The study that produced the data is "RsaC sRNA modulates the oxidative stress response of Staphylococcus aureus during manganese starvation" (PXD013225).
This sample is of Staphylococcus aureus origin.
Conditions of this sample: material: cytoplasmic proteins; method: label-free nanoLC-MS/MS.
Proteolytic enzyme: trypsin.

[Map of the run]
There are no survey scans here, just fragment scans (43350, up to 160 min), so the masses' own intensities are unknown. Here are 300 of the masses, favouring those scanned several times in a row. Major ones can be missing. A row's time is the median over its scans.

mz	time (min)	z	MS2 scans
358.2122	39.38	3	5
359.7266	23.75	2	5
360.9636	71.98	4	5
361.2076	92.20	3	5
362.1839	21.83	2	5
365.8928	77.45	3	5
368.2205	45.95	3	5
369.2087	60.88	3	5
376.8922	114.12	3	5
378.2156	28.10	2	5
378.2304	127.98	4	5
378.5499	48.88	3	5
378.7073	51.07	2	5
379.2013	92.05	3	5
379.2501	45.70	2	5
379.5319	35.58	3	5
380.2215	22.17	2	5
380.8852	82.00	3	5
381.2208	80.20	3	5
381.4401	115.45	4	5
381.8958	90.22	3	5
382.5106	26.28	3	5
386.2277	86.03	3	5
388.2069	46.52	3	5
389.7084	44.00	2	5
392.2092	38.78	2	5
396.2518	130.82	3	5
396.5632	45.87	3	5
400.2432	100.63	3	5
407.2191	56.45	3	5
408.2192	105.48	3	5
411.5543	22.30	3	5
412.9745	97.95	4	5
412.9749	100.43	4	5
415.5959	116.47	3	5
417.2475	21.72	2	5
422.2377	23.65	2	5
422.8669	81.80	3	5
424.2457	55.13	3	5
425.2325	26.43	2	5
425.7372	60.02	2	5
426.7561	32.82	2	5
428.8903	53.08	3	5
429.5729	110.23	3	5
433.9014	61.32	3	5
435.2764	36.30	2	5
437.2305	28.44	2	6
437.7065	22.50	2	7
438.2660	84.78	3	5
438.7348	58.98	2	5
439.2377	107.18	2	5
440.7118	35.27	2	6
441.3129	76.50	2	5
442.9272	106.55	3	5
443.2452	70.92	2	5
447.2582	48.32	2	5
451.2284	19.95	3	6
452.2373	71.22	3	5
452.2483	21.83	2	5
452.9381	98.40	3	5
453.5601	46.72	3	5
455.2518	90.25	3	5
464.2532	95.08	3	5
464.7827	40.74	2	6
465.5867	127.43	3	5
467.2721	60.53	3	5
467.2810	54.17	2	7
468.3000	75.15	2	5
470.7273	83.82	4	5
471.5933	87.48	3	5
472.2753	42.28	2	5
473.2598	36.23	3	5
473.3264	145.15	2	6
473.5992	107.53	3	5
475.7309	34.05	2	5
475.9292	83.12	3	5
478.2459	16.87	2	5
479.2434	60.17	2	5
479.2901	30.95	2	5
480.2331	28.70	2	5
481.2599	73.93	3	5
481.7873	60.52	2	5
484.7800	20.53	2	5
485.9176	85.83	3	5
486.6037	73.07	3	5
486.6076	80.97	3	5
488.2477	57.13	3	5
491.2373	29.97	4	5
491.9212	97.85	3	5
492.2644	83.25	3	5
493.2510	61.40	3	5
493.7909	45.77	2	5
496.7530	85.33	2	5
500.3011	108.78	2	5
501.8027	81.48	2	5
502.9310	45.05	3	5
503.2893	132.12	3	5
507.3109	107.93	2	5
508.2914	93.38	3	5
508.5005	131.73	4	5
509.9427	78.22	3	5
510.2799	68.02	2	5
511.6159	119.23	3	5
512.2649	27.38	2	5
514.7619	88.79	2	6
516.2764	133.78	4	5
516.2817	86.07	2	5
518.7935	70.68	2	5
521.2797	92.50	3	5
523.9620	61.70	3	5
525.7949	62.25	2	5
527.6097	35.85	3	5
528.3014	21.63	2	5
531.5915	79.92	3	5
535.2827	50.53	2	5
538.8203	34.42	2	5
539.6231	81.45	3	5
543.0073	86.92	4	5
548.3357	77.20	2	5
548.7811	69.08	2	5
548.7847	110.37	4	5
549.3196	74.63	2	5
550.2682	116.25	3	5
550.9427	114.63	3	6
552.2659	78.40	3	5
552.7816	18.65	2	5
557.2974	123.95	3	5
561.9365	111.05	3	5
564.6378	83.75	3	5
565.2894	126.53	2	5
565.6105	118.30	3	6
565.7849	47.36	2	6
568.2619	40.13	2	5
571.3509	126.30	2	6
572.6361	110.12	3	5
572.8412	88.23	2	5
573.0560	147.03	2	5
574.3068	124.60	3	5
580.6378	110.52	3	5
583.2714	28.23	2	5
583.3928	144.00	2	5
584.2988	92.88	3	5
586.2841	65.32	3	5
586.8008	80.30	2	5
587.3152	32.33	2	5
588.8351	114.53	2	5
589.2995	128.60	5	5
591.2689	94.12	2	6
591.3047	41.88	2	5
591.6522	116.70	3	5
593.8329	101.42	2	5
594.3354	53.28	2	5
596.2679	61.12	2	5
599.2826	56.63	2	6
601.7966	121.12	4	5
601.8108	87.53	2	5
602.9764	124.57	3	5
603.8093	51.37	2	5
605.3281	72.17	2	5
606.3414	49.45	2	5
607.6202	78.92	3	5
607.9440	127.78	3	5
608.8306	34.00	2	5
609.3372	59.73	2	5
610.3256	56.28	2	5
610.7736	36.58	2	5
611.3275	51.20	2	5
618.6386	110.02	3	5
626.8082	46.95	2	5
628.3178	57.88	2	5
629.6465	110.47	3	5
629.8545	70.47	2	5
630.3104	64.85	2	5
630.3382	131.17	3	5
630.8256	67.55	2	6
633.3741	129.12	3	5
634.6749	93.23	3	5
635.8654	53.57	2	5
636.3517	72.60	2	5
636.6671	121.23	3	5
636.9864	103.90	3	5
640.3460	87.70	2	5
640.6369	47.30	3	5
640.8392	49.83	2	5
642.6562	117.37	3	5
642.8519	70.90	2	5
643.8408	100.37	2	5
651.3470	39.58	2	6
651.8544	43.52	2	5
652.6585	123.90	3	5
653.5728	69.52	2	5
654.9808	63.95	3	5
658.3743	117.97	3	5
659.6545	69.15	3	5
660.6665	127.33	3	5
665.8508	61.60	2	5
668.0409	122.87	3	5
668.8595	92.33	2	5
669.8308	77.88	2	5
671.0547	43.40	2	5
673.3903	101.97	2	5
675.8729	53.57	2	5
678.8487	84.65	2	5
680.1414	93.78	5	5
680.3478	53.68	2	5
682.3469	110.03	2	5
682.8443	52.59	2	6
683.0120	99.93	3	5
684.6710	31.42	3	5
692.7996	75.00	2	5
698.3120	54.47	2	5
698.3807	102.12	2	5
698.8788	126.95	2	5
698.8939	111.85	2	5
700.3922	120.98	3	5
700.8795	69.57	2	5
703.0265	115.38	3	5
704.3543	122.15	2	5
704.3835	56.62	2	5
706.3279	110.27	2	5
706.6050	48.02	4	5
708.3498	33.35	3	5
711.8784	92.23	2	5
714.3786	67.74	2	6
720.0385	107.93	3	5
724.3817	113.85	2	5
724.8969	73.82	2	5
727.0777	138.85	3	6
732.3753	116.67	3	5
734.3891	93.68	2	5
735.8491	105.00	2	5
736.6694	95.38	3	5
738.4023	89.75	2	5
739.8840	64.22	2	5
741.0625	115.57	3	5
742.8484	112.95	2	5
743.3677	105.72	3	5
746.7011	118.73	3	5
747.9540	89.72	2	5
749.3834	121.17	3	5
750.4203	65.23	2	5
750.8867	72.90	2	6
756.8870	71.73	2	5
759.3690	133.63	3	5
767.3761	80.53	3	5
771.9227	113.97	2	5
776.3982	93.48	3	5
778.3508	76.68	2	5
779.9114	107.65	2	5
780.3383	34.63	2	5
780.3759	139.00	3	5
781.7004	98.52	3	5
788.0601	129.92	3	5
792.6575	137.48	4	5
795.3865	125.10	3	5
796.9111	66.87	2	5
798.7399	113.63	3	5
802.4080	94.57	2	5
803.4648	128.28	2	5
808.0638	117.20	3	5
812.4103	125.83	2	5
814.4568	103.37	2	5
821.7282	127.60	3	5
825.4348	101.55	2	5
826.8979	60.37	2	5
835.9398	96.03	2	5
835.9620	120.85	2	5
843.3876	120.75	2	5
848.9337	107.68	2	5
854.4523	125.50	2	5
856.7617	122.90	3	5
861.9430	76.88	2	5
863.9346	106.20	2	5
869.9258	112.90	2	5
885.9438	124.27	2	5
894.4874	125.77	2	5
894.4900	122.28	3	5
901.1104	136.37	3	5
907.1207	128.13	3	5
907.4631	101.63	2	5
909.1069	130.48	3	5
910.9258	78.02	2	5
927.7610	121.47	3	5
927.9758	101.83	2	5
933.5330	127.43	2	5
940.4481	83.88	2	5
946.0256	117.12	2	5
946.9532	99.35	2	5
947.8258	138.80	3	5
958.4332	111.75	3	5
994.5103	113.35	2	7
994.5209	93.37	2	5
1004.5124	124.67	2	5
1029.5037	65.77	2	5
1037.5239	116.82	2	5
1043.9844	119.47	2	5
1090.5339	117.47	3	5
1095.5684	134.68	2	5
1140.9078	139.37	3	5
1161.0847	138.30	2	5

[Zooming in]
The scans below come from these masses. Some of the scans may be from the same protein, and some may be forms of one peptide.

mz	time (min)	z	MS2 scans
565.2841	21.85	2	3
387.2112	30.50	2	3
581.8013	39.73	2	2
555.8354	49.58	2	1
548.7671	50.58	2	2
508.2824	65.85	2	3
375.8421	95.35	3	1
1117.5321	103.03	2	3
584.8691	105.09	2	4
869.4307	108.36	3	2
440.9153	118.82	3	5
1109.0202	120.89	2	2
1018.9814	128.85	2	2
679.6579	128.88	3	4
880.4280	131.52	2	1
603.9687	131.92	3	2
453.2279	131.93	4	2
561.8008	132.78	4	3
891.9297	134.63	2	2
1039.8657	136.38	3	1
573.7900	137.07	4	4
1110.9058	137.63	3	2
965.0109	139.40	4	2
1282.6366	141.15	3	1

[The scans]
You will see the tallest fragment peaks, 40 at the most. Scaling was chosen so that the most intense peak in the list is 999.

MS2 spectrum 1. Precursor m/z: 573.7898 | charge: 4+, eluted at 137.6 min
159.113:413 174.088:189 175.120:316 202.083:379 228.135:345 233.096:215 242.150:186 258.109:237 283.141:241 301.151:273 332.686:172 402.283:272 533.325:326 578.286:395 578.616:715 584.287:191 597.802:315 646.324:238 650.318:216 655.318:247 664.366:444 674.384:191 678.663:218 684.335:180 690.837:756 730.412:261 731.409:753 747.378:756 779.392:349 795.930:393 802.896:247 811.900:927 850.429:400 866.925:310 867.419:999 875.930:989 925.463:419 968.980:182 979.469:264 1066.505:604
Sequence: AGINSVQELADKSEADMMKVR - 99%
Protein: DNA-directed RNA polymerase subunit alpha (rpoA, P66705)
Fragment ions:
  867.419 y15-NH3^2+
  875.930 y15^2+
  811.900 y14^2+
  690.837 y12^2+
  747.378 y13^2+
  1066.505 y9
  664.366 y5
  925.463 y16^2+
  850.429 y7
  202.083 int. NS
  779.392 y6
  228.135 int. IN
  533.325 y4
  175.120 y1
  597.802 y10^2+
  866.925 y15-H2O^2+
  301.151 int. NSV
  402.283 y3
  979.469 y8
  655.318 y11^2+
  802.896 y14-H2O^2+
  283.141 int. NSV-H2O
  646.324 y17^3+
  258.109 int. QE
  584.287 y15^3+
  174.088 int. NS-CO
  242.150 b3
  968.980 y17^2+
  684.335 y18^3+
  332.686 y5^2+

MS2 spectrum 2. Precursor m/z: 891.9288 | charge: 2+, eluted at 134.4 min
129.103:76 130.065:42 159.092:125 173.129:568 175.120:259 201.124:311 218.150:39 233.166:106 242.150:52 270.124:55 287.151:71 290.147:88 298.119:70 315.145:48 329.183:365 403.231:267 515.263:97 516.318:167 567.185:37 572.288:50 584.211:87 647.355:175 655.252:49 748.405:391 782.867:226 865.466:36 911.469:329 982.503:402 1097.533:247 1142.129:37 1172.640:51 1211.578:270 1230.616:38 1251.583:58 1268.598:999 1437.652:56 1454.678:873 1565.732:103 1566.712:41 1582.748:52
Sequence: SLQWGNDAYTMILDR - 99%
Protein: His repressor (yerC, W8UWG3)
Fragment ions:
  1268.598 y11
  1454.678 y12
  173.129 a2
  982.503 y8
  748.405 y6
  329.183 b3
  911.469 y7
  201.124 b2
  1211.578 y10
  403.231 y3
  175.120 y1
  1097.533 y9
  782.867 y13-H2O^2+
  647.355 y5
  516.318 y4
  159.092 imm. W
  515.263 b4
  290.147 y2
  287.151 int. QW-CO
  1251.583 y11-NH3
  1437.652 y12-NH3
  242.150 int. LQ
  1582.748 y13
  572.288 b5
  315.145 int. QW

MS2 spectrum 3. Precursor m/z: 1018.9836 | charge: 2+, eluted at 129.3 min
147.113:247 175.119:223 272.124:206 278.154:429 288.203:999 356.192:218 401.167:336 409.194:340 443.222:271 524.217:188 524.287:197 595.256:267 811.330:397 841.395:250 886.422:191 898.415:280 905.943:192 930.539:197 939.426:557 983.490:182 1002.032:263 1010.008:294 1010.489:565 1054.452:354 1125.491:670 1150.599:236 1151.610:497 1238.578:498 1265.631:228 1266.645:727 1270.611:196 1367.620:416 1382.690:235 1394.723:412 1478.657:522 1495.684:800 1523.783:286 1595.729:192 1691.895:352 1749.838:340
Against scan 1, this peptide measures about 255.18 Da lighter. Shifted by that mass: scan 1's y4 to 278.154 (y2 here), y5 to 409.194 (y3 here), y6 to 524.217 (y4 here), y7 to 595.256 (y5 here), y9 to 811.330 (y7 here).
Sequence: AGINSVQELADKSEADMMK - 99%
Protein: DNA-directed RNA polymerase subunit alpha (rpoA, P66705)
Fragment ions:
  1495.684 y13
  1125.491 y10
  939.426 y8
  1478.657 y13-NH3
  1238.578 y11
  278.154 y2
  1367.620 y12
  811.330 y7
  1054.452 y9
  409.194 y3
  898.415 y16^2+
  443.222 b5
  595.256 y5
  841.395 y15^2+
  147.113 y1
  356.192 b4
  524.287 b6-H2O
  524.217 y4

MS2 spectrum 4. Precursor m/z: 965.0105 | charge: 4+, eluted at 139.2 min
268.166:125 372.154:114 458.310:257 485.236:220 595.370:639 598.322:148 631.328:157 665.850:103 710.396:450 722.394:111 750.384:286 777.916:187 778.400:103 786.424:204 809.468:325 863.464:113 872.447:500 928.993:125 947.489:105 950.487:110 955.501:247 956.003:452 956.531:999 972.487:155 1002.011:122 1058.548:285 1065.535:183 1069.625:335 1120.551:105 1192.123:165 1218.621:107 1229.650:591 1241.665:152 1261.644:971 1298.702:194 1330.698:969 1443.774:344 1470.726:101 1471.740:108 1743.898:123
Sequence: LVANKGRGYALAEQNNTSDLPIGVIPVDSLYSPVER isolated at M+1 - 90%
Protein: DNA-directed RNA polymerase subunit alpha (rpoA, P66705)
Fragment ions:
  1261.644 y11
  750.384 y6
  1058.548 b20^2+
  1065.535 y9
  1192.123 b23^2+
  631.328 y11^2+
  1241.665 b24^2+
  268.166 int. PIG
  1002.011 b19^2+
  372.154 int. EQN
  863.464 y7
  950.487 y8

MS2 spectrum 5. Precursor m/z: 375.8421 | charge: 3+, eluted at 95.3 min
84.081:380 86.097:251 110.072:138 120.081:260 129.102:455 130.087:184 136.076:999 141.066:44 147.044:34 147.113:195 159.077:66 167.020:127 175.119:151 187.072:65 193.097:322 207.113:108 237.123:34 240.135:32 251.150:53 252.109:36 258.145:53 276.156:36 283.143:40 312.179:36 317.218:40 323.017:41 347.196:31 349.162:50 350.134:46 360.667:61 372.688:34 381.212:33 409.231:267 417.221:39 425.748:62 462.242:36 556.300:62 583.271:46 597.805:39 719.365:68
Sequence: GYGEYFPHR - 99%
Protein: Uncharacterized peptidase SAV1708 (SAV1708, Q99TF5)
Fragment ions:
  136.076 imm. Y
  193.097 a2
  409.231 y3
  120.081 imm. F
  175.119 y1
  110.072 imm. H
  719.365 y5
  159.077 int. GE-CO
  187.072 int. GE
  556.300 y4
  350.134 int. YGE
  312.179 y2

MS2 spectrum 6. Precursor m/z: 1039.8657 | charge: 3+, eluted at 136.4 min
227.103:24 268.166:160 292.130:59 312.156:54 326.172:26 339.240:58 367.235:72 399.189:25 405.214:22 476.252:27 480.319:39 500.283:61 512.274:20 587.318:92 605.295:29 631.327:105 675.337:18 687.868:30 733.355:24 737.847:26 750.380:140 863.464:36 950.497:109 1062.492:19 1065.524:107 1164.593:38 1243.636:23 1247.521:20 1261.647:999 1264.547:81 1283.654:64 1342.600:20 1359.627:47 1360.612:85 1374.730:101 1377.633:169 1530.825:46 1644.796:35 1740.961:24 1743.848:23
Sequence: GYALAEQNNTSDLPIGVIPVDSLYSPVER - 99%
Protein: DNA-directed RNA polymerase subunit alpha (rpoA, P66705)
Fragment ions:
  1261.647 y11
  1377.633 b13
  268.166 int. PIG
  750.380 y6
  950.497 y8
  1065.524 y9
  631.327 y11^2+
  1374.730 y12
  587.318 y5
  1360.612 b13-NH3
  1264.547 b12
  367.235 int. PIGV
  500.283 y4
  292.130 b3
  312.156 int. PVD
  1359.627 b13-H2O
  1530.825 y14
  480.319 int. PIGVI
  1164.593 y10
  863.464 y7
  1644.796 b16
  687.868 y12^2+
  605.295 b6
  476.252 b5
  326.172 int. DLP
  399.189 int. PVDS
  733.355 b7
  1740.961 y16
  1243.636 y11-H2O
  1743.848 b17
  405.214 b4
  1247.521 b12-NH3
  512.274 int. PVDSL
  1062.492 b10
  675.337 int. PVDSLY

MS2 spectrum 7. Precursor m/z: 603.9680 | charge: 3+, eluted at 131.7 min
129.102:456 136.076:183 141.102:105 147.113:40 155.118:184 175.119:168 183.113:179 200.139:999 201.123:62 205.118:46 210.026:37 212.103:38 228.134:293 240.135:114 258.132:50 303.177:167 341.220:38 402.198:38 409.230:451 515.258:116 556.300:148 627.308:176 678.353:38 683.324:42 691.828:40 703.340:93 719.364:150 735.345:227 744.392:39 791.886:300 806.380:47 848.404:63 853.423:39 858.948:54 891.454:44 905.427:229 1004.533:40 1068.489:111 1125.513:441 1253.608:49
Against scan 5, this peptide measures about 684.38 Da heavier. Shared peaks include that scan's y1, y3, y4 and y5.
Sequence: NIISEKGYGEYFPHR - 99%
Protein: Uncharacterized peptidase SAV1708 (SAV1708, Q99TF5)
Fragment ions:
  200.139 a2
  409.230 y3
  1125.513 y9
  791.886 y13^2+
  228.134 b2
  905.427 y7
  735.345 y12^2+
  136.076 imm. Y
  183.113 int. IS-H2O
  627.308 y10^2+
  175.119 y1
  719.364 y5
  556.300 y4
  1068.489 y8
  848.404 y6
  201.123 int. IS
  1253.608 y10
  205.118 y3^2+
  691.828 y11^2+
  341.220 b3
  402.198 int. SEKG

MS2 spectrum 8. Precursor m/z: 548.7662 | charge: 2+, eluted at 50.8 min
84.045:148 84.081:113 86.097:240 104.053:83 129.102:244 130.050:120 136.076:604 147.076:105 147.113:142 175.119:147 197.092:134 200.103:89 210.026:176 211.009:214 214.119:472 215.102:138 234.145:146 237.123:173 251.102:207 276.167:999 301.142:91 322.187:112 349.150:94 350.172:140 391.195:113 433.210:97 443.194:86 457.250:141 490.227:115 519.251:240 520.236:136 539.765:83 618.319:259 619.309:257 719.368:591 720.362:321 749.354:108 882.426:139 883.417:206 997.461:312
Sequence: VNYTVEN(+0.98)TR - 99%
Protein: DNA-directed RNA polymerase subunit alpha (rpoA, P66705)
Fragment ions:
  276.167 y2
  136.076 imm. Y
  214.119 b2
  997.461 y8
  619.309 y5
  883.417 y7
  84.045 imm. E-H2O
  175.119 y1
  520.236 y4
  197.092 b2-NH3
  490.227 y8-H2O^2+
  391.195 y3
  433.210 y7-H2O^2+
  539.765 precursor-H2O^2+

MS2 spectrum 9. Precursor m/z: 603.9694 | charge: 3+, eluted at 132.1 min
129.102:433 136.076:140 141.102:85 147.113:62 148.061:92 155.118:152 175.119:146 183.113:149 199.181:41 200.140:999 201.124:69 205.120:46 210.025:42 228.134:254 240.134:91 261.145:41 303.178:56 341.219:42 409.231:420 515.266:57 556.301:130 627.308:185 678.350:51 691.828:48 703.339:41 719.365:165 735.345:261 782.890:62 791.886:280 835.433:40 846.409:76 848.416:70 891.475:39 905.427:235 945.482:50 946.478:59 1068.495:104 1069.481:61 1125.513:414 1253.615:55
Same precursor as scan 7 and at about the same time. Recurring here: that scan's y7, y8, y9, y10, y10^2+, y11^2+, y12^2+ and y13^2+.
Sequence: NIISEKGYGEYFPHR - 99%
Protein: Uncharacterized peptidase SAV1708 (SAV1708, Q99TF5)
Fragment ions:
  200.140 a2
  409.231 y3
  1125.513 y9
  791.886 y13^2+
  735.345 y12^2+
  228.134 b2
  905.427 y7
  627.308 y10^2+
  719.365 y5
  183.113 int. IS-H2O
  175.119 y1
  136.076 imm. Y
  556.301 y4
  1068.495 y8
  201.124 int. IS
  1253.615 y10
  691.828 y11^2+
  205.120 y3^2+
  341.219 b3

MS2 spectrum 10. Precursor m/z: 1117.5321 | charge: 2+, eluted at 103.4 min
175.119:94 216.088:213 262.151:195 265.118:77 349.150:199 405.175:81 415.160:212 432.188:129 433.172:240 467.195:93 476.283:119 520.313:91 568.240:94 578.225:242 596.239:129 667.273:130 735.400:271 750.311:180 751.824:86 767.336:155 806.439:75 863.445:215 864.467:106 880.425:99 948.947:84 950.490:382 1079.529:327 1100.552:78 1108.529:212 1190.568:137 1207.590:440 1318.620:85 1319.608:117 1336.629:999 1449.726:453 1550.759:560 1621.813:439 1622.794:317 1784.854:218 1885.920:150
Sequence: QGYTYATIEQESGASTATISR - 99%
Protein: His repressor (yerC, W8UWG3)
Fragment ions:
  1336.629 y13
  1550.759 y15
  1449.726 y14
  1207.590 y12
  1621.813 y16
  950.490 y10
  1079.529 y11
  735.400 y7
  433.172 b4-NH3
  1784.854 y17
  863.445 y9
  1108.529 precursor-H2O^2+
  349.150 b3
  262.151 y2
  767.336 b7-H2O
  1885.920 y18
  1190.568 y12-NH3
  667.273 b6-NH3
  596.239 b5-NH3
  432.188 b4-H2O
  476.283 y4
  1319.608 y13-NH3
  880.425 b8-H2O
  175.119 y1
  1318.620 y13-H2O
  265.118 int. YT
  806.439 y8

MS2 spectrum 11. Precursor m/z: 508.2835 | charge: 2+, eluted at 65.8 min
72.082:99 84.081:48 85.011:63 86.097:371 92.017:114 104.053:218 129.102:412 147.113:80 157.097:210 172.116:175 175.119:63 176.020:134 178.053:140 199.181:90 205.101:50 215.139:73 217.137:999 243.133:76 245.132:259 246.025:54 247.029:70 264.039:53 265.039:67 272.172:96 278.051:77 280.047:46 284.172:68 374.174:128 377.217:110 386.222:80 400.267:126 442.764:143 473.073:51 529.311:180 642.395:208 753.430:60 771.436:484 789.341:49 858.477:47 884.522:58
Sequence: MIEIEKPR - 99%
Protein: DNA-directed RNA polymerase subunit alpha (rpoA, P66705)
Fragment ions:
  217.137 a2
  771.436 y6
  86.097 imm. L/I
  245.132 b2
  104.053 imm. M
  642.395 y5
  529.311 y4
  442.764 y7^2+
  374.174 b3
  400.267 y3
  377.217 y6-H2O^2+
  272.172 y2
  386.222 y6^2+
  243.133 int. IE
  215.139 int. IE-CO
  175.119 y1
  753.430 y6-H2O
  884.522 y7
  84.081 imm. K-NH3

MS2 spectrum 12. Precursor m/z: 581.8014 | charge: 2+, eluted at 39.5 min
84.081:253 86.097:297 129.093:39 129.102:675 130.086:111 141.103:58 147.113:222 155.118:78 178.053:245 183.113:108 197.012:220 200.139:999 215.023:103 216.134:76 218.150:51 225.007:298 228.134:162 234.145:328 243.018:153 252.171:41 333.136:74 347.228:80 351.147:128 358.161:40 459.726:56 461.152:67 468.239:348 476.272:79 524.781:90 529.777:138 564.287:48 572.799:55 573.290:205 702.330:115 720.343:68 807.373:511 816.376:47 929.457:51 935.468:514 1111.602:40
Sequence: NIKSEDEISK - 99%
Protein: Uncharacterized peptidase SAV1708 (SAV1708, Q99TF5)
Fragment ions:
  200.139 a2
  129.102 y1-H2O
  935.468 y8
  807.373 y7
  468.239 y8^2+
  234.145 y2
  86.097 imm. L/I
  84.081 imm. K-NH3
  147.113 y1
  573.290 precursor-NH3^2+
  228.134 b2
  702.330 y6-H2O
  130.086 y1-NH3
  524.781 y9^2+
  347.228 y3
  476.272 y4
  216.134 y2-H2O
  720.343 y6
  461.152 int. SEDE
  459.726 y8-NH3^2+
  572.799 precursor-H2O^2+
  929.457 b8
  816.376 b7
  358.161 int. DEI

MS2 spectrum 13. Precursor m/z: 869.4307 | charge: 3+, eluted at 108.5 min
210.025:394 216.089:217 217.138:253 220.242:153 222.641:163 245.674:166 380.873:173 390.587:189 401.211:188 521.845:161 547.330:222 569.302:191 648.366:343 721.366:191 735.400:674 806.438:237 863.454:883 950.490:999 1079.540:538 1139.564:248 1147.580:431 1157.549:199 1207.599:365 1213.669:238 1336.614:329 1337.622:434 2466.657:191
Compared with scan 10, the neutral mass is about 372.22 Da heavier. Recurring here: that scan's y7, y8, y9, y10, y11, y12 and y13. Moved by the same mass: scan 10's b3 to 721.366 (b6 here), y1 to 547.330 (y5 here).
Sequence: MIKQGYTYATIEQESGASTATISR - 90%
Protein: His repressor (yerC, W8UWG3)
Fragment ions:
  950.490 y10
  863.454 y9
  735.400 y7
  1079.540 y11
  1337.622 y13 isotope
  1207.599 y12
  648.366 y6
  1336.614 y13
  217.138 a2
  1139.564 b10-H2O
  806.438 y8
  547.330 y5
  1157.549 b10
  721.366 b6

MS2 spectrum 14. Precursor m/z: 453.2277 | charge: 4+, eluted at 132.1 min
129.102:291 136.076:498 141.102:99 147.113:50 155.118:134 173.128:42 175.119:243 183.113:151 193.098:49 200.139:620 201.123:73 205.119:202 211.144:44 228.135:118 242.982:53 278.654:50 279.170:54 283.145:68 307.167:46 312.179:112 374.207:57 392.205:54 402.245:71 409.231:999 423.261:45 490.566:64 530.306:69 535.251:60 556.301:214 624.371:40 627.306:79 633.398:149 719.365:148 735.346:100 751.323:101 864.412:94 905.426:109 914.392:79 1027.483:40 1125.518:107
Same neutral mass as scan 7, at another charge and at about the same time. Recurring here: scan 7's y3, y3^2+, y4, y5, y7, y9, y10^2+ and y12^2+.
Sequence: NIISEKGYGEYFPHR - 99%
Protein: Uncharacterized peptidase SAV1708 (SAV1708, Q99TF5)
Fragment ions:
  409.231 y3
  200.139 a2
  136.076 imm. Y
  175.119 y1
  556.301 y4
  205.119 y3^2+
  183.113 int. IS-H2O
  719.365 y5
  228.135 b2
  312.179 y2
  905.426 y7
  1125.518 y9
  735.346 y12^2+
  627.306 y10^2+
  201.123 int. IS
  490.566 y12^3+
  392.205 y3-NH3
  278.654 y4^2+
  173.128 int. IS-CO

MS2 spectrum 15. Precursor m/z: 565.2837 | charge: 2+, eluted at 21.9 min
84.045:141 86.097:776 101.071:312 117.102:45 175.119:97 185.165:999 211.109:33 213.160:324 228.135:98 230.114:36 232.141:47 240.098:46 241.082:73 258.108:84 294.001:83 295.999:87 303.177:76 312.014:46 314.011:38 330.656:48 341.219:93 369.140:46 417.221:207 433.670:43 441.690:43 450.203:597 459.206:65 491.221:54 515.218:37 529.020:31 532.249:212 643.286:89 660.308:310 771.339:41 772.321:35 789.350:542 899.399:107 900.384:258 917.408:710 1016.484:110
Sequence: IVQEQDNQR - 99%
Protein: Type II pantothenate kinase (coaW, Q99SC8)
Fragment ions:
  185.165 a2
  86.097 imm. L/I
  917.408 y7
  450.203 y7-H2O^2+
  789.350 y6
  213.160 b2
  101.071 imm. Q
  660.308 y5
  900.384 y7-NH3
  532.249 y4
  417.221 y3
  84.045 imm. E-H2O
  1016.484 y8
  899.399 y7-H2O
  228.135 int. VQ
  175.119 y1
  341.219 b3
  643.286 y5-NH3
  258.108 int. QE
  303.177 y2
  459.206 y7^2+
  330.656 y5^2+
  240.098 int. QE-H2O
  771.339 y6-H2O
  515.218 y4-NH3
  230.114 int. QE-CO
  772.321 y6-NH3

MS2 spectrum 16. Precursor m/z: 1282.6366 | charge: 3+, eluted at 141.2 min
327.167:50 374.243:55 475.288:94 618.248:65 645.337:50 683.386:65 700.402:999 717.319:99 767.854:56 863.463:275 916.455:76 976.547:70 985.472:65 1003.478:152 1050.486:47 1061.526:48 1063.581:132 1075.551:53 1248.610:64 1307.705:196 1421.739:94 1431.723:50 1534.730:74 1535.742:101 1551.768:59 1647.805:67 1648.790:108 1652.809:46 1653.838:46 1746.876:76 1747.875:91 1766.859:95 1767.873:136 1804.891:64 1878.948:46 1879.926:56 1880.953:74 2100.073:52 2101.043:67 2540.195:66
Sequence: MEVEEVKASPFTGEIVGYLDTENPFSLYPQTINK - 99%
Protein: Uncharacterized peptidase SAV1708 (SAV1708, Q99TF5)
Fragment ions:
  700.402 y6
  863.463 y7
  1307.705 y11
  1003.478 b9
  1767.873 y15 isotope
  1063.581 y9
  1535.742 b14 isotope
  717.319 b6
  1766.859 y15
  475.288 y4
  1421.739 y12
  1747.875 b16 isotope
  1746.876 b16
  916.455 b8
  1534.730 b14
  976.547 y8
  1647.805 b15
  683.386 y6-NH3
  618.248 b5
  985.472 b9-H2O
  1879.926 y16
  767.854 b14^2+
  374.243 y3
  327.167 int. PQT
  645.337 y11-H2O^2+

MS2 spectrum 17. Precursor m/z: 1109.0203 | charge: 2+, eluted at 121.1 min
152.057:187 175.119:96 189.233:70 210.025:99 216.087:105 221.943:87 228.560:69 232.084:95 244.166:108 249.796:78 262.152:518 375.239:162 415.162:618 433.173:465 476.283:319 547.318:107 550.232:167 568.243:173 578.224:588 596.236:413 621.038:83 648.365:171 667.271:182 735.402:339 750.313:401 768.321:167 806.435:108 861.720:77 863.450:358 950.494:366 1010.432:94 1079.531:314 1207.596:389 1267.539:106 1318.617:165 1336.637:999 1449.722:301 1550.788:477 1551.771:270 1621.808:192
Against scan 10, this peptide measures about 17.02 Da lighter. The peaks in common include scan 10's y9, y10, y11, y12, y13, y14, y15 and y16.
Sequence: (-17.03)-QGYTYATIEQESGASTATISR - 99%
Protein: His repressor (yerC, W8UWG3)
Fragment ions:
  1336.637 y13
  415.162 b4-H2O
  578.224 b5-H2O
  262.152 y2
  1550.788 y15
  433.173 b4
  596.236 b5
  750.313 b7-H2O
  1207.596 y12
  950.494 y10
  863.450 y9
  735.402 y7
  476.283 y4
  1079.531 y11
  1449.722 y14
  1621.808 y16
  667.271 b6
  568.243 a5
  648.365 y6
  768.321 b7
  1318.617 y13-H2O
  375.239 y3
  806.435 y8
  547.318 y5
  1267.539 b11
  175.119 y1

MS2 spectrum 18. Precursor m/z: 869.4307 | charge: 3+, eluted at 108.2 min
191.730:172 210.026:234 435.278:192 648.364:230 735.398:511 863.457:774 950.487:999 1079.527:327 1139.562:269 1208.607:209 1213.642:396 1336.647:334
The same precursor as scan 13 and at about the same time. The peaks in common include that scan's y6, y7, y9, y10 and y11.
Sequence: MIKQGYTYATIEQESGASTATISR - 90%
Protein: His repressor (yerC, W8UWG3)
Fragment ions:
  950.487 y10
  863.457 y9
  735.398 y7
  1336.647 y13
  1079.527 y11
  1139.562 b10-H2O
  648.364 y6

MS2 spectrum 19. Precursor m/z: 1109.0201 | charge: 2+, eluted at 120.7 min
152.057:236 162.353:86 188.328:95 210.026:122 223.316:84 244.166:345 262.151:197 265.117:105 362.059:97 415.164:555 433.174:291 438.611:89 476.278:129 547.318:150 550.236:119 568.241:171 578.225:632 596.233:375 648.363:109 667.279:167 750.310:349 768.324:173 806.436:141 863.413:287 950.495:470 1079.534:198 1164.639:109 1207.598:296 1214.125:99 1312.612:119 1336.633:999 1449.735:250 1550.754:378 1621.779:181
The same precursor as scan 17 and at about the same time. The peaks in common include that scan's y6, y8, y10, y11, y12, y13, y14 and y16.
Sequence: (-17.03)-QGYTYATIEQESGASTATISR - 99%
Protein: His repressor (yerC, W8UWG3)
Fragment ions:
  1336.633 y13
  578.225 b5-H2O
  415.164 b4-H2O
  950.495 y10
  1550.754 y15
  596.233 b5
  750.310 b7-H2O
  1207.598 y12
  433.174 b4
  1449.735 y14
  1079.534 y11
  262.151 y2
  1621.779 y16
  768.324 b7
  568.241 a5
  667.279 b6
  547.318 y5
  806.436 y8
  476.278 y4
  648.363 y6
  265.117 int. YT

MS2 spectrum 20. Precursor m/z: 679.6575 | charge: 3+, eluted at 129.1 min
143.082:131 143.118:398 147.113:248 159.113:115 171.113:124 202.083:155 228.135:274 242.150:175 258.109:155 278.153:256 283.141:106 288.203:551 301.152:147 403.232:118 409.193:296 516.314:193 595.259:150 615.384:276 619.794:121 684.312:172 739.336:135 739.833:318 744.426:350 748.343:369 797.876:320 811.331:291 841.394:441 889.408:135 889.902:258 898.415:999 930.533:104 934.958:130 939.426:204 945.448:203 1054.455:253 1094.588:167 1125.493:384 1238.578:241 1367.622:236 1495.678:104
Same neutral mass as scan 3, at another charge and at about the same time. Recurring here: scan 3's y8, y9, y10, y11, y12, y13, y15^2+ and y16^2+.
Sequence: AGINSVQELADKSEADMMK - 99%
Protein: DNA-directed RNA polymerase subunit alpha (rpoA, P66705)
Fragment ions:
  898.415 y16^2+
  841.394 y15^2+
  143.118 int. GI-CO
  1125.493 y10
  748.343 y13^2+
  797.876 y14^2+
  739.833 y13-NH3^2+
  409.193 y3
  811.331 y7
  228.135 int. IN
  889.902 y16-NH3^2+
  278.153 y2
  1054.455 y9
  147.113 y1
  1238.578 y11
  1367.622 y12
  939.426 y8
  242.150 b3
  684.312 y12^2+
  258.109 int. QE
  202.083 int. NS
  595.259 y5
  301.152 int. NSV
  739.336 y13-H2O^2+
  889.408 y16-H2O^2+
  171.113 int. GI
  619.794 y11^2+
  283.141 int. NSV-H2O
  1495.678 y13
Looks chimeric with: AAEELEKDGYSVEVIDLR/3 at m/z 679.34, with b2 143.082, y2 288.203, y3 403.232, y4 516.314, y5 615.384, y6 744.426, y8 930.533

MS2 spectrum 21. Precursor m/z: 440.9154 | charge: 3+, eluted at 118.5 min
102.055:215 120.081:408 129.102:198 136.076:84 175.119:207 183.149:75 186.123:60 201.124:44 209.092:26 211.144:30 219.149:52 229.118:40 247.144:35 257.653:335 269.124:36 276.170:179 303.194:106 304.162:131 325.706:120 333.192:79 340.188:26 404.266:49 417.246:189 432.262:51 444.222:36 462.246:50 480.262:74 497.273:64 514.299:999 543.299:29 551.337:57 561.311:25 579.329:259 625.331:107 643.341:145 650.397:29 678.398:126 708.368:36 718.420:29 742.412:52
Sequence: FGKFVVEPLER - 99%
Protein: DNA-directed RNA polymerase subunit alpha (rpoA, P66705)
Fragment ions:
  514.299 y4
  120.081 imm. F
  257.653 y4^2+
  579.329 b5
  102.055 imm. E
  175.119 y1
  417.246 y3
  276.170 int. KF
  643.341 y5
  304.162 y2
  678.398 b6
  625.331 y5-H2O
  333.192 b3
  183.149 int. PL-CO
  480.262 b4
  497.273 y4-NH3
  186.123 int. GK
  551.337 a5
  742.412 y6
  219.149 int. FV-CO
  432.262 int. GKFV
  462.246 b4-H2O
  201.124 int. VE-CO
  229.118 int. VE
  247.144 int. FV
  211.144 int. PL
  340.188 int. EPL

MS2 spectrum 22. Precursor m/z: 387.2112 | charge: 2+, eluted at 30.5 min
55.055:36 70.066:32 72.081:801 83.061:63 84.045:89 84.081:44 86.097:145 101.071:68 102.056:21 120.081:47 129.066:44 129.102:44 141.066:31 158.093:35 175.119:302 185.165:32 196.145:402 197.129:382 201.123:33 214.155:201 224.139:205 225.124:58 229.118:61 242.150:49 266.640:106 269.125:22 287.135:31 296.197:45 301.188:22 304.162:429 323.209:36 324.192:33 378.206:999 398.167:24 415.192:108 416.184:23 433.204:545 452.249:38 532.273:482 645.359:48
Sequence: GALVEER - 70%; GAVLEER - 5%
Fragment ions (top candidate):
  378.206 precursor-H2O^2+
  72.081 imm. V
  433.204 y3
  532.273 y4
  304.162 y2
  175.119 y1
  224.139 b3-H2O
  214.155 a3
  86.097 imm. L/I
  415.192 y3-H2O
  266.640 y4^2+
  84.045 imm. E-H2O
  101.071 a2
  229.118 int. VE
  242.150 b3
  645.359 y5
  129.066 b2
  452.249 b5-H2O
  323.209 b4-H2O
  158.093 y1-NH3
  201.123 int. VE-CO
  287.135 y2-NH3
  102.056 imm. E

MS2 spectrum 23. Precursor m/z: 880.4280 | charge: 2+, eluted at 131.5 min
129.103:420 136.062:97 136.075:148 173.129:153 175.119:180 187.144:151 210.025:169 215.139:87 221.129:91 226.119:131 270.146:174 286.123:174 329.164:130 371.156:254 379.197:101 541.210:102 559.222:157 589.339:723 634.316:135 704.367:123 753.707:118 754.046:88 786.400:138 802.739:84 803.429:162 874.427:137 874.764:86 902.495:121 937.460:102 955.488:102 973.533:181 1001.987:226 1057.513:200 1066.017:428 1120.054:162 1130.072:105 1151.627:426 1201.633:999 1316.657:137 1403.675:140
Sequence: MGPASDPMAVVDPLTMK - 99%
Protein: Oxygen-dependent choline dehydrogenase (betA, P60336)
Fragment ions:
  1201.633 y11
  589.339 y5
  129.103 y1-H2O
  371.156 int. PASD
  973.533 y9
  286.123 b3
  803.429 y7
  559.222 b6
  187.144 int. LT-CO
  1403.675 y13
  786.400 y15^2+
  1316.657 y12
  226.119 int. GPA
  704.367 y6
  902.495 y8
  541.210 b6-H2O
  379.197 y3
  215.139 int. LT

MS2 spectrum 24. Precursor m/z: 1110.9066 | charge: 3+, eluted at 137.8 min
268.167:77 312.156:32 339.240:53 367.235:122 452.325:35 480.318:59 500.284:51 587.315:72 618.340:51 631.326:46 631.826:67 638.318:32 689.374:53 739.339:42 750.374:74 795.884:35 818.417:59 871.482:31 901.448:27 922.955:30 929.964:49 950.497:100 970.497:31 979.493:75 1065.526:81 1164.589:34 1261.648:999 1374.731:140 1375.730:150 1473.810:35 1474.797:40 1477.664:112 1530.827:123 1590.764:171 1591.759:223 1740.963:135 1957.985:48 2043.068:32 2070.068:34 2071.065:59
Relative to scan 6, this peptide measures about 213.12 Da heavier. The peaks in common include scan 6's y8, y9, y10, y11, y11^2+, y12, y14 and y16. Shifted by that mass: scan 6's b4 to 618.340 (b6 here), b5 to 689.374 (b7 here), b6 to 818.417 (b8 here), b12 to 1477.664 (b14 here), b13 to 1590.764 (b15 here).
Sequence: GRGYALAEQNNTSDLPIGVIPVDSLYSPVER - 99%
Protein: DNA-directed RNA polymerase subunit alpha (rpoA, P66705)
Fragment ions:
  1261.648 y11
  1591.759 b15 isotope
  1590.764 b15
  1375.730 y12 isotope
  1374.731 y12
  1740.963 y16
  1530.827 y14
  367.235 int. PIGV
  1477.664 b14
  950.497 y8
  1065.526 y9
  268.167 int. PIG
  750.374 y6
  587.315 y5
  631.826 y11^2+ isotope
  2071.065 b20 isotope
  818.417 b8
  480.318 int. PIGVI
  689.374 b7
  618.340 b6
  500.284 y4
  631.326 y11^2+
  739.339 b14^2+
  1473.810 y13
  795.884 b15^2+
  2070.068 b20
  1164.589 y10
  638.318 b12^2+
  312.156 int. PVD
  970.497 b19-NH3^2+

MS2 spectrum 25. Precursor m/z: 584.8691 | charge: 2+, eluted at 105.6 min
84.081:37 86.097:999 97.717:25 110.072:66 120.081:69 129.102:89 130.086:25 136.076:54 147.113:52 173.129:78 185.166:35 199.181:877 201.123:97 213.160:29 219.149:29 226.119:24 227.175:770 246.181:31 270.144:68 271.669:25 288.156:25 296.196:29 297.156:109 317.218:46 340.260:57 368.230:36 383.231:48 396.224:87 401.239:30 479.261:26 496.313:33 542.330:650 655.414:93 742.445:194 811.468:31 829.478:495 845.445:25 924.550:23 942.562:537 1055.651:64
Sequence: ILLSSLPGAAVK - 99%
Protein: DNA-directed RNA polymerase subunit alpha (rpoA, P66705)
Fragment ions:
  86.097 imm. L/I
  199.181 a2
  227.175 b2
  542.330 y6
  942.562 y10
  829.478 y9
  742.445 y8
  297.156 int. PGAA
  201.123 int. LS
  655.414 y7
  129.102 y1-H2O
  396.224 int. PGAAV
  173.129 int. LS-CO
  270.144 int. LSS-H2O
  1055.651 y11
  340.260 b3
  147.113 y1
  317.218 y3
  84.081 imm. K-NH3
  496.313 b5-H2O
  246.181 y2
  811.468 y9-H2O
  401.239 int. LLSS
  271.669 y6^2+
  288.156 int. LSS
  130.086 y1-NH3
  226.119 int. PGA
  924.550 y10-H2O

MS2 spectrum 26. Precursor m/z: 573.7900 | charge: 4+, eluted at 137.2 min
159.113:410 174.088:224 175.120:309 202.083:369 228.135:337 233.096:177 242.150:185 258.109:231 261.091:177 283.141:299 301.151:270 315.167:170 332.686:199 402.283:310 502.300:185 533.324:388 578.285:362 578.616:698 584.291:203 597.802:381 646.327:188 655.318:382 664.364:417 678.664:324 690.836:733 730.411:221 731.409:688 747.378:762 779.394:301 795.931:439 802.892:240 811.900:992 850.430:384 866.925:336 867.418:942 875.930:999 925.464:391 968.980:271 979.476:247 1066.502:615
The same precursor as scan 1 and at about the same time. Shared peaks include that scan's y12^2+, y13^2+, y14^2+, y15^2+, y15^3+, y16^2+, y17^2+ and y17^3+.
Sequence: AGINSVQELADKSEADMMKVR - 99%
Protein: DNA-directed RNA polymerase subunit alpha (rpoA, P66705)
Fragment ions:
  875.930 y15^2+
  811.900 y14^2+
  867.418 y15-NH3^2+
  747.378 y13^2+
  690.836 y12^2+
  1066.502 y9
  664.364 y5
  925.464 y16^2+
  533.324 y4
  850.430 y7
  655.318 y11^2+
  597.802 y10^2+
  202.083 int. NS
  228.135 int. IN
  866.925 y15-H2O^2+
  402.283 y3
  175.120 y1
  779.394 y6
  283.141 int. NSV-H2O
  968.980 y17^2+
  301.151 int. NSV
  979.476 y8
  802.892 y14-H2O^2+
  258.109 int. QE
  174.088 int. NS-CO
  584.291 y15^3+
  332.686 y5^2+
  646.327 y17^3+
  242.150 b3
  315.167 int. INS

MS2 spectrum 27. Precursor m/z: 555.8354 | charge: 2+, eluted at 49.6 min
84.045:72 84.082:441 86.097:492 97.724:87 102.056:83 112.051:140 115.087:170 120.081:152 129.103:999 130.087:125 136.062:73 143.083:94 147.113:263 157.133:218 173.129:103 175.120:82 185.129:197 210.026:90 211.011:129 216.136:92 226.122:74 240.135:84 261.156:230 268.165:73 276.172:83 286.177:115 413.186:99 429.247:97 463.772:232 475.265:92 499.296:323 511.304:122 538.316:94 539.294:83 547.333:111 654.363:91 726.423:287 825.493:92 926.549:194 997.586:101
Sequence: IATVSKGGHLK - 99%
Protein: DNA-directed RNA polymerase subunit alpha (rpoA, P66705)
Fragment ions:
  129.103 y1-H2O
  86.097 imm. L/I
  84.082 imm. K-NH3
  499.296 y10^2+
  726.423 y7
  147.113 y1
  463.772 y9^2+
  157.133 a2
  185.129 b2
  926.549 y9
  130.087 y1-NH3
  511.304 y5
  286.177 b3
  547.333 precursor-NH3^2+
  997.586 y10
  216.136 int. SK
  825.493 y8
  268.165 b3-H2O

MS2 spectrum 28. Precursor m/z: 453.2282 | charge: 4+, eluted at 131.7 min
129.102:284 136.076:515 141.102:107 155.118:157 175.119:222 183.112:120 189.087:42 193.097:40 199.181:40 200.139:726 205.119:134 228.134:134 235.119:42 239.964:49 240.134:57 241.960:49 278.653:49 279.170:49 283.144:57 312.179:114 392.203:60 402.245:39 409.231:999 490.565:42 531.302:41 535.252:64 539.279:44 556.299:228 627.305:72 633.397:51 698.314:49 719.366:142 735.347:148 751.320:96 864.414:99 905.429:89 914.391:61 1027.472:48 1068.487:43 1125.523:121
The same neutral mass as scan 7, at another charge and at about the same time. Recurring here: that scan's y3^2+, y4, y5, y7, y8, y9, y10^2+ and y12^2+.
Sequence: NIISEKGYGEYFPHR - 99%
Protein: Uncharacterized peptidase SAV1708 (SAV1708, Q99TF5)
Fragment ions:
  409.231 y3
  200.139 a2
  136.076 imm. Y
  556.299 y4
  175.119 y1
  735.347 y12^2+
  719.366 y5
  228.134 b2
  205.119 y3^2+
  1125.523 y9
  312.179 y2
  905.429 y7
  627.305 y10^2+
  392.203 y3-NH3
  278.653 y4^2+
  539.279 b5-H2O
  1068.487 y8
  490.565 y12^3+
  235.119 int. PH

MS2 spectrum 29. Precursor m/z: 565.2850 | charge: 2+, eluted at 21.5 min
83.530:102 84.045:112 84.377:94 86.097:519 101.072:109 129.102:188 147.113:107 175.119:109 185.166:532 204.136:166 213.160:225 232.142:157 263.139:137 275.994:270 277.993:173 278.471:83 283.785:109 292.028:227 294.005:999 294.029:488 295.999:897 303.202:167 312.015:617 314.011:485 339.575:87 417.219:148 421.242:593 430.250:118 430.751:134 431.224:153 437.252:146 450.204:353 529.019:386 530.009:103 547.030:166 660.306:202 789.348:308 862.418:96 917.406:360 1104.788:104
Same precursor as scan 15 and at about the same time. The peaks in common include that scan's b2, y1, y3, y5, y6 and y7.
Sequence: IVQEQDNQR - 99%
Protein: Type II pantothenate kinase (coaW, Q99SC8)
Fragment ions:
  185.166 a2
  86.097 imm. L/I
  917.406 y7
  450.204 y7-H2O^2+
  789.348 y6
  213.160 b2
  660.306 y5
  417.219 y3
  84.045 imm. E-H2O
  175.119 y1
  101.072 imm. Q

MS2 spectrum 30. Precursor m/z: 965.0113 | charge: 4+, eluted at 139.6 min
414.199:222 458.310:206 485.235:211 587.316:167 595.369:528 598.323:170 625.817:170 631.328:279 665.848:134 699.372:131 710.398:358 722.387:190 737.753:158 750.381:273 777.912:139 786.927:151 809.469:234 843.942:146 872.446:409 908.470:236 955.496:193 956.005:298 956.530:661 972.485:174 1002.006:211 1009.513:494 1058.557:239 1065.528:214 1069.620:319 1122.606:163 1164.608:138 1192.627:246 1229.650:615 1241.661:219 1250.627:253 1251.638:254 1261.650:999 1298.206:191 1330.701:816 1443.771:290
Sequence: LVANKGRGYALAEQNNTSDLPIGVIPVDSLYSPVER isolated at M+1 - 60%
Protein: DNA-directed RNA polymerase subunit alpha (rpoA, P66705), if the peptide is right
Fragment ions:
  1261.650 y11
  631.328 y11^2+
  750.381 y6
  1058.557 b20^2+
  1241.661 b24^2+
  1065.528 y9
  1002.006 b19^2+
  1298.206 b25^2+
  587.316 y5

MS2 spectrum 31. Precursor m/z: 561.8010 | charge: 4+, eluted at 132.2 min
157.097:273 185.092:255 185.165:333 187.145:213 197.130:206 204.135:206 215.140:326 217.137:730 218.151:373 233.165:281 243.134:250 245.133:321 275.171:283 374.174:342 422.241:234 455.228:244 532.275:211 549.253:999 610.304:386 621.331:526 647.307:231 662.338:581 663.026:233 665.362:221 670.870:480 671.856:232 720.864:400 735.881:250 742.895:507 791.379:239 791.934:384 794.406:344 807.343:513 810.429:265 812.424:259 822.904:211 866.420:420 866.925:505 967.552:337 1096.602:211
Sequence: MIEIEKPRIETIEISEDAK - 90%
Protein: DNA-directed RNA polymerase subunit alpha (rpoA, P66705)
Fragment ions:
  549.253 y5
  217.137 a2
  662.338 y6
  670.870 b11^2+
  791.934 b13^2+
  218.151 y2
  374.174 b3
  245.133 b2
  791.379 y7

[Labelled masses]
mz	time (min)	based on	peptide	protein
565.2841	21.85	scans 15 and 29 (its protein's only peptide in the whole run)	IVQEQDNQR	coaW (rests on one peptide)
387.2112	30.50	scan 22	GALVEER (uncertain)	-
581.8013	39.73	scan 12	NIKSEDEISK	SAV1708
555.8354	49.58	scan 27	IATVSKGGHLK	rpoA
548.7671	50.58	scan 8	VNYTVEN(+0.98)TR	rpoA
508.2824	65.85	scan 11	MIEIEKPR	rpoA
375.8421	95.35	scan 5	GYGEYFPHR	SAV1708
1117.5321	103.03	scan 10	QGYTYATIEQESGASTATISR	yerC
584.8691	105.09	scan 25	ILLSSLPGAAVK	rpoA
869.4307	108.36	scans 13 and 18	MIKQGYTYATIEQESGASTATISR	yerC
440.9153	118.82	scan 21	FGKFVVEPLER	rpoA
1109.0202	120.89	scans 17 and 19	(-17.03)-QGYTYATIEQESGASTATISR	yerC
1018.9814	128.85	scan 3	AGINSVQELADKSEADMMK	rpoA
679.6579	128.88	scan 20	AGINSVQELADKSEADMMK	rpoA
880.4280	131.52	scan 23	MGPASDPMAVVDPLTMK	betA
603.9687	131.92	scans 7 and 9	NIISEKGYGEYFPHR	SAV1708
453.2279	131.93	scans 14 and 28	NIISEKGYGEYFPHR	SAV1708
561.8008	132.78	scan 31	MIEIEKPRIETIEISEDAK	rpoA
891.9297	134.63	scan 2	SLQWGNDAYTMILDR	yerC
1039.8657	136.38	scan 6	GYALAEQNNTSDLPIGVIPVDSLYSPVER	rpoA
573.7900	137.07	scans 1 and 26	AGINSVQELADKSEADMMKVR	rpoA
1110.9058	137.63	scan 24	GRGYALAEQNNTSDLPIGVIPVDSLYSPVER	rpoA
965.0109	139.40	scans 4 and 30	LVANKGRGYALAEQNNTSDLPIGVIPVDSLYSPVER isolated at M+1	rpoA
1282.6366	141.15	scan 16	MEVEEVKASPFTGEIVGYLDTENPFSLYPQTINK	SAV1708

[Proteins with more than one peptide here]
- Scans 1, 3, 4, 6, 8, 11, 20, 21, 24, 25, 26, 27 and 31: 11 peptides of DNA-directed RNA polymerase subunit alpha (rpoA, P66705). These scans cover residues 1-30, 43-54, 127-137, 140-184 and 269-289 of its 314 residues. Scan 30 may belong here too.
- Scans 2, 10, 13, 17, 18 and 19: 3 peptides of His repressor (yerC, W8UWG3). These scans cover residues 52-75 and 79-93 of its 100 residues.
- Scans 5, 7, 9, 12, 14, 16 and 28: 4 peptides of Uncharacterized peptidase SAV1708 (SAV1708, Q99TF5). These scans cover residues 59-92, 129-138 and 273-287 of its 351 residues.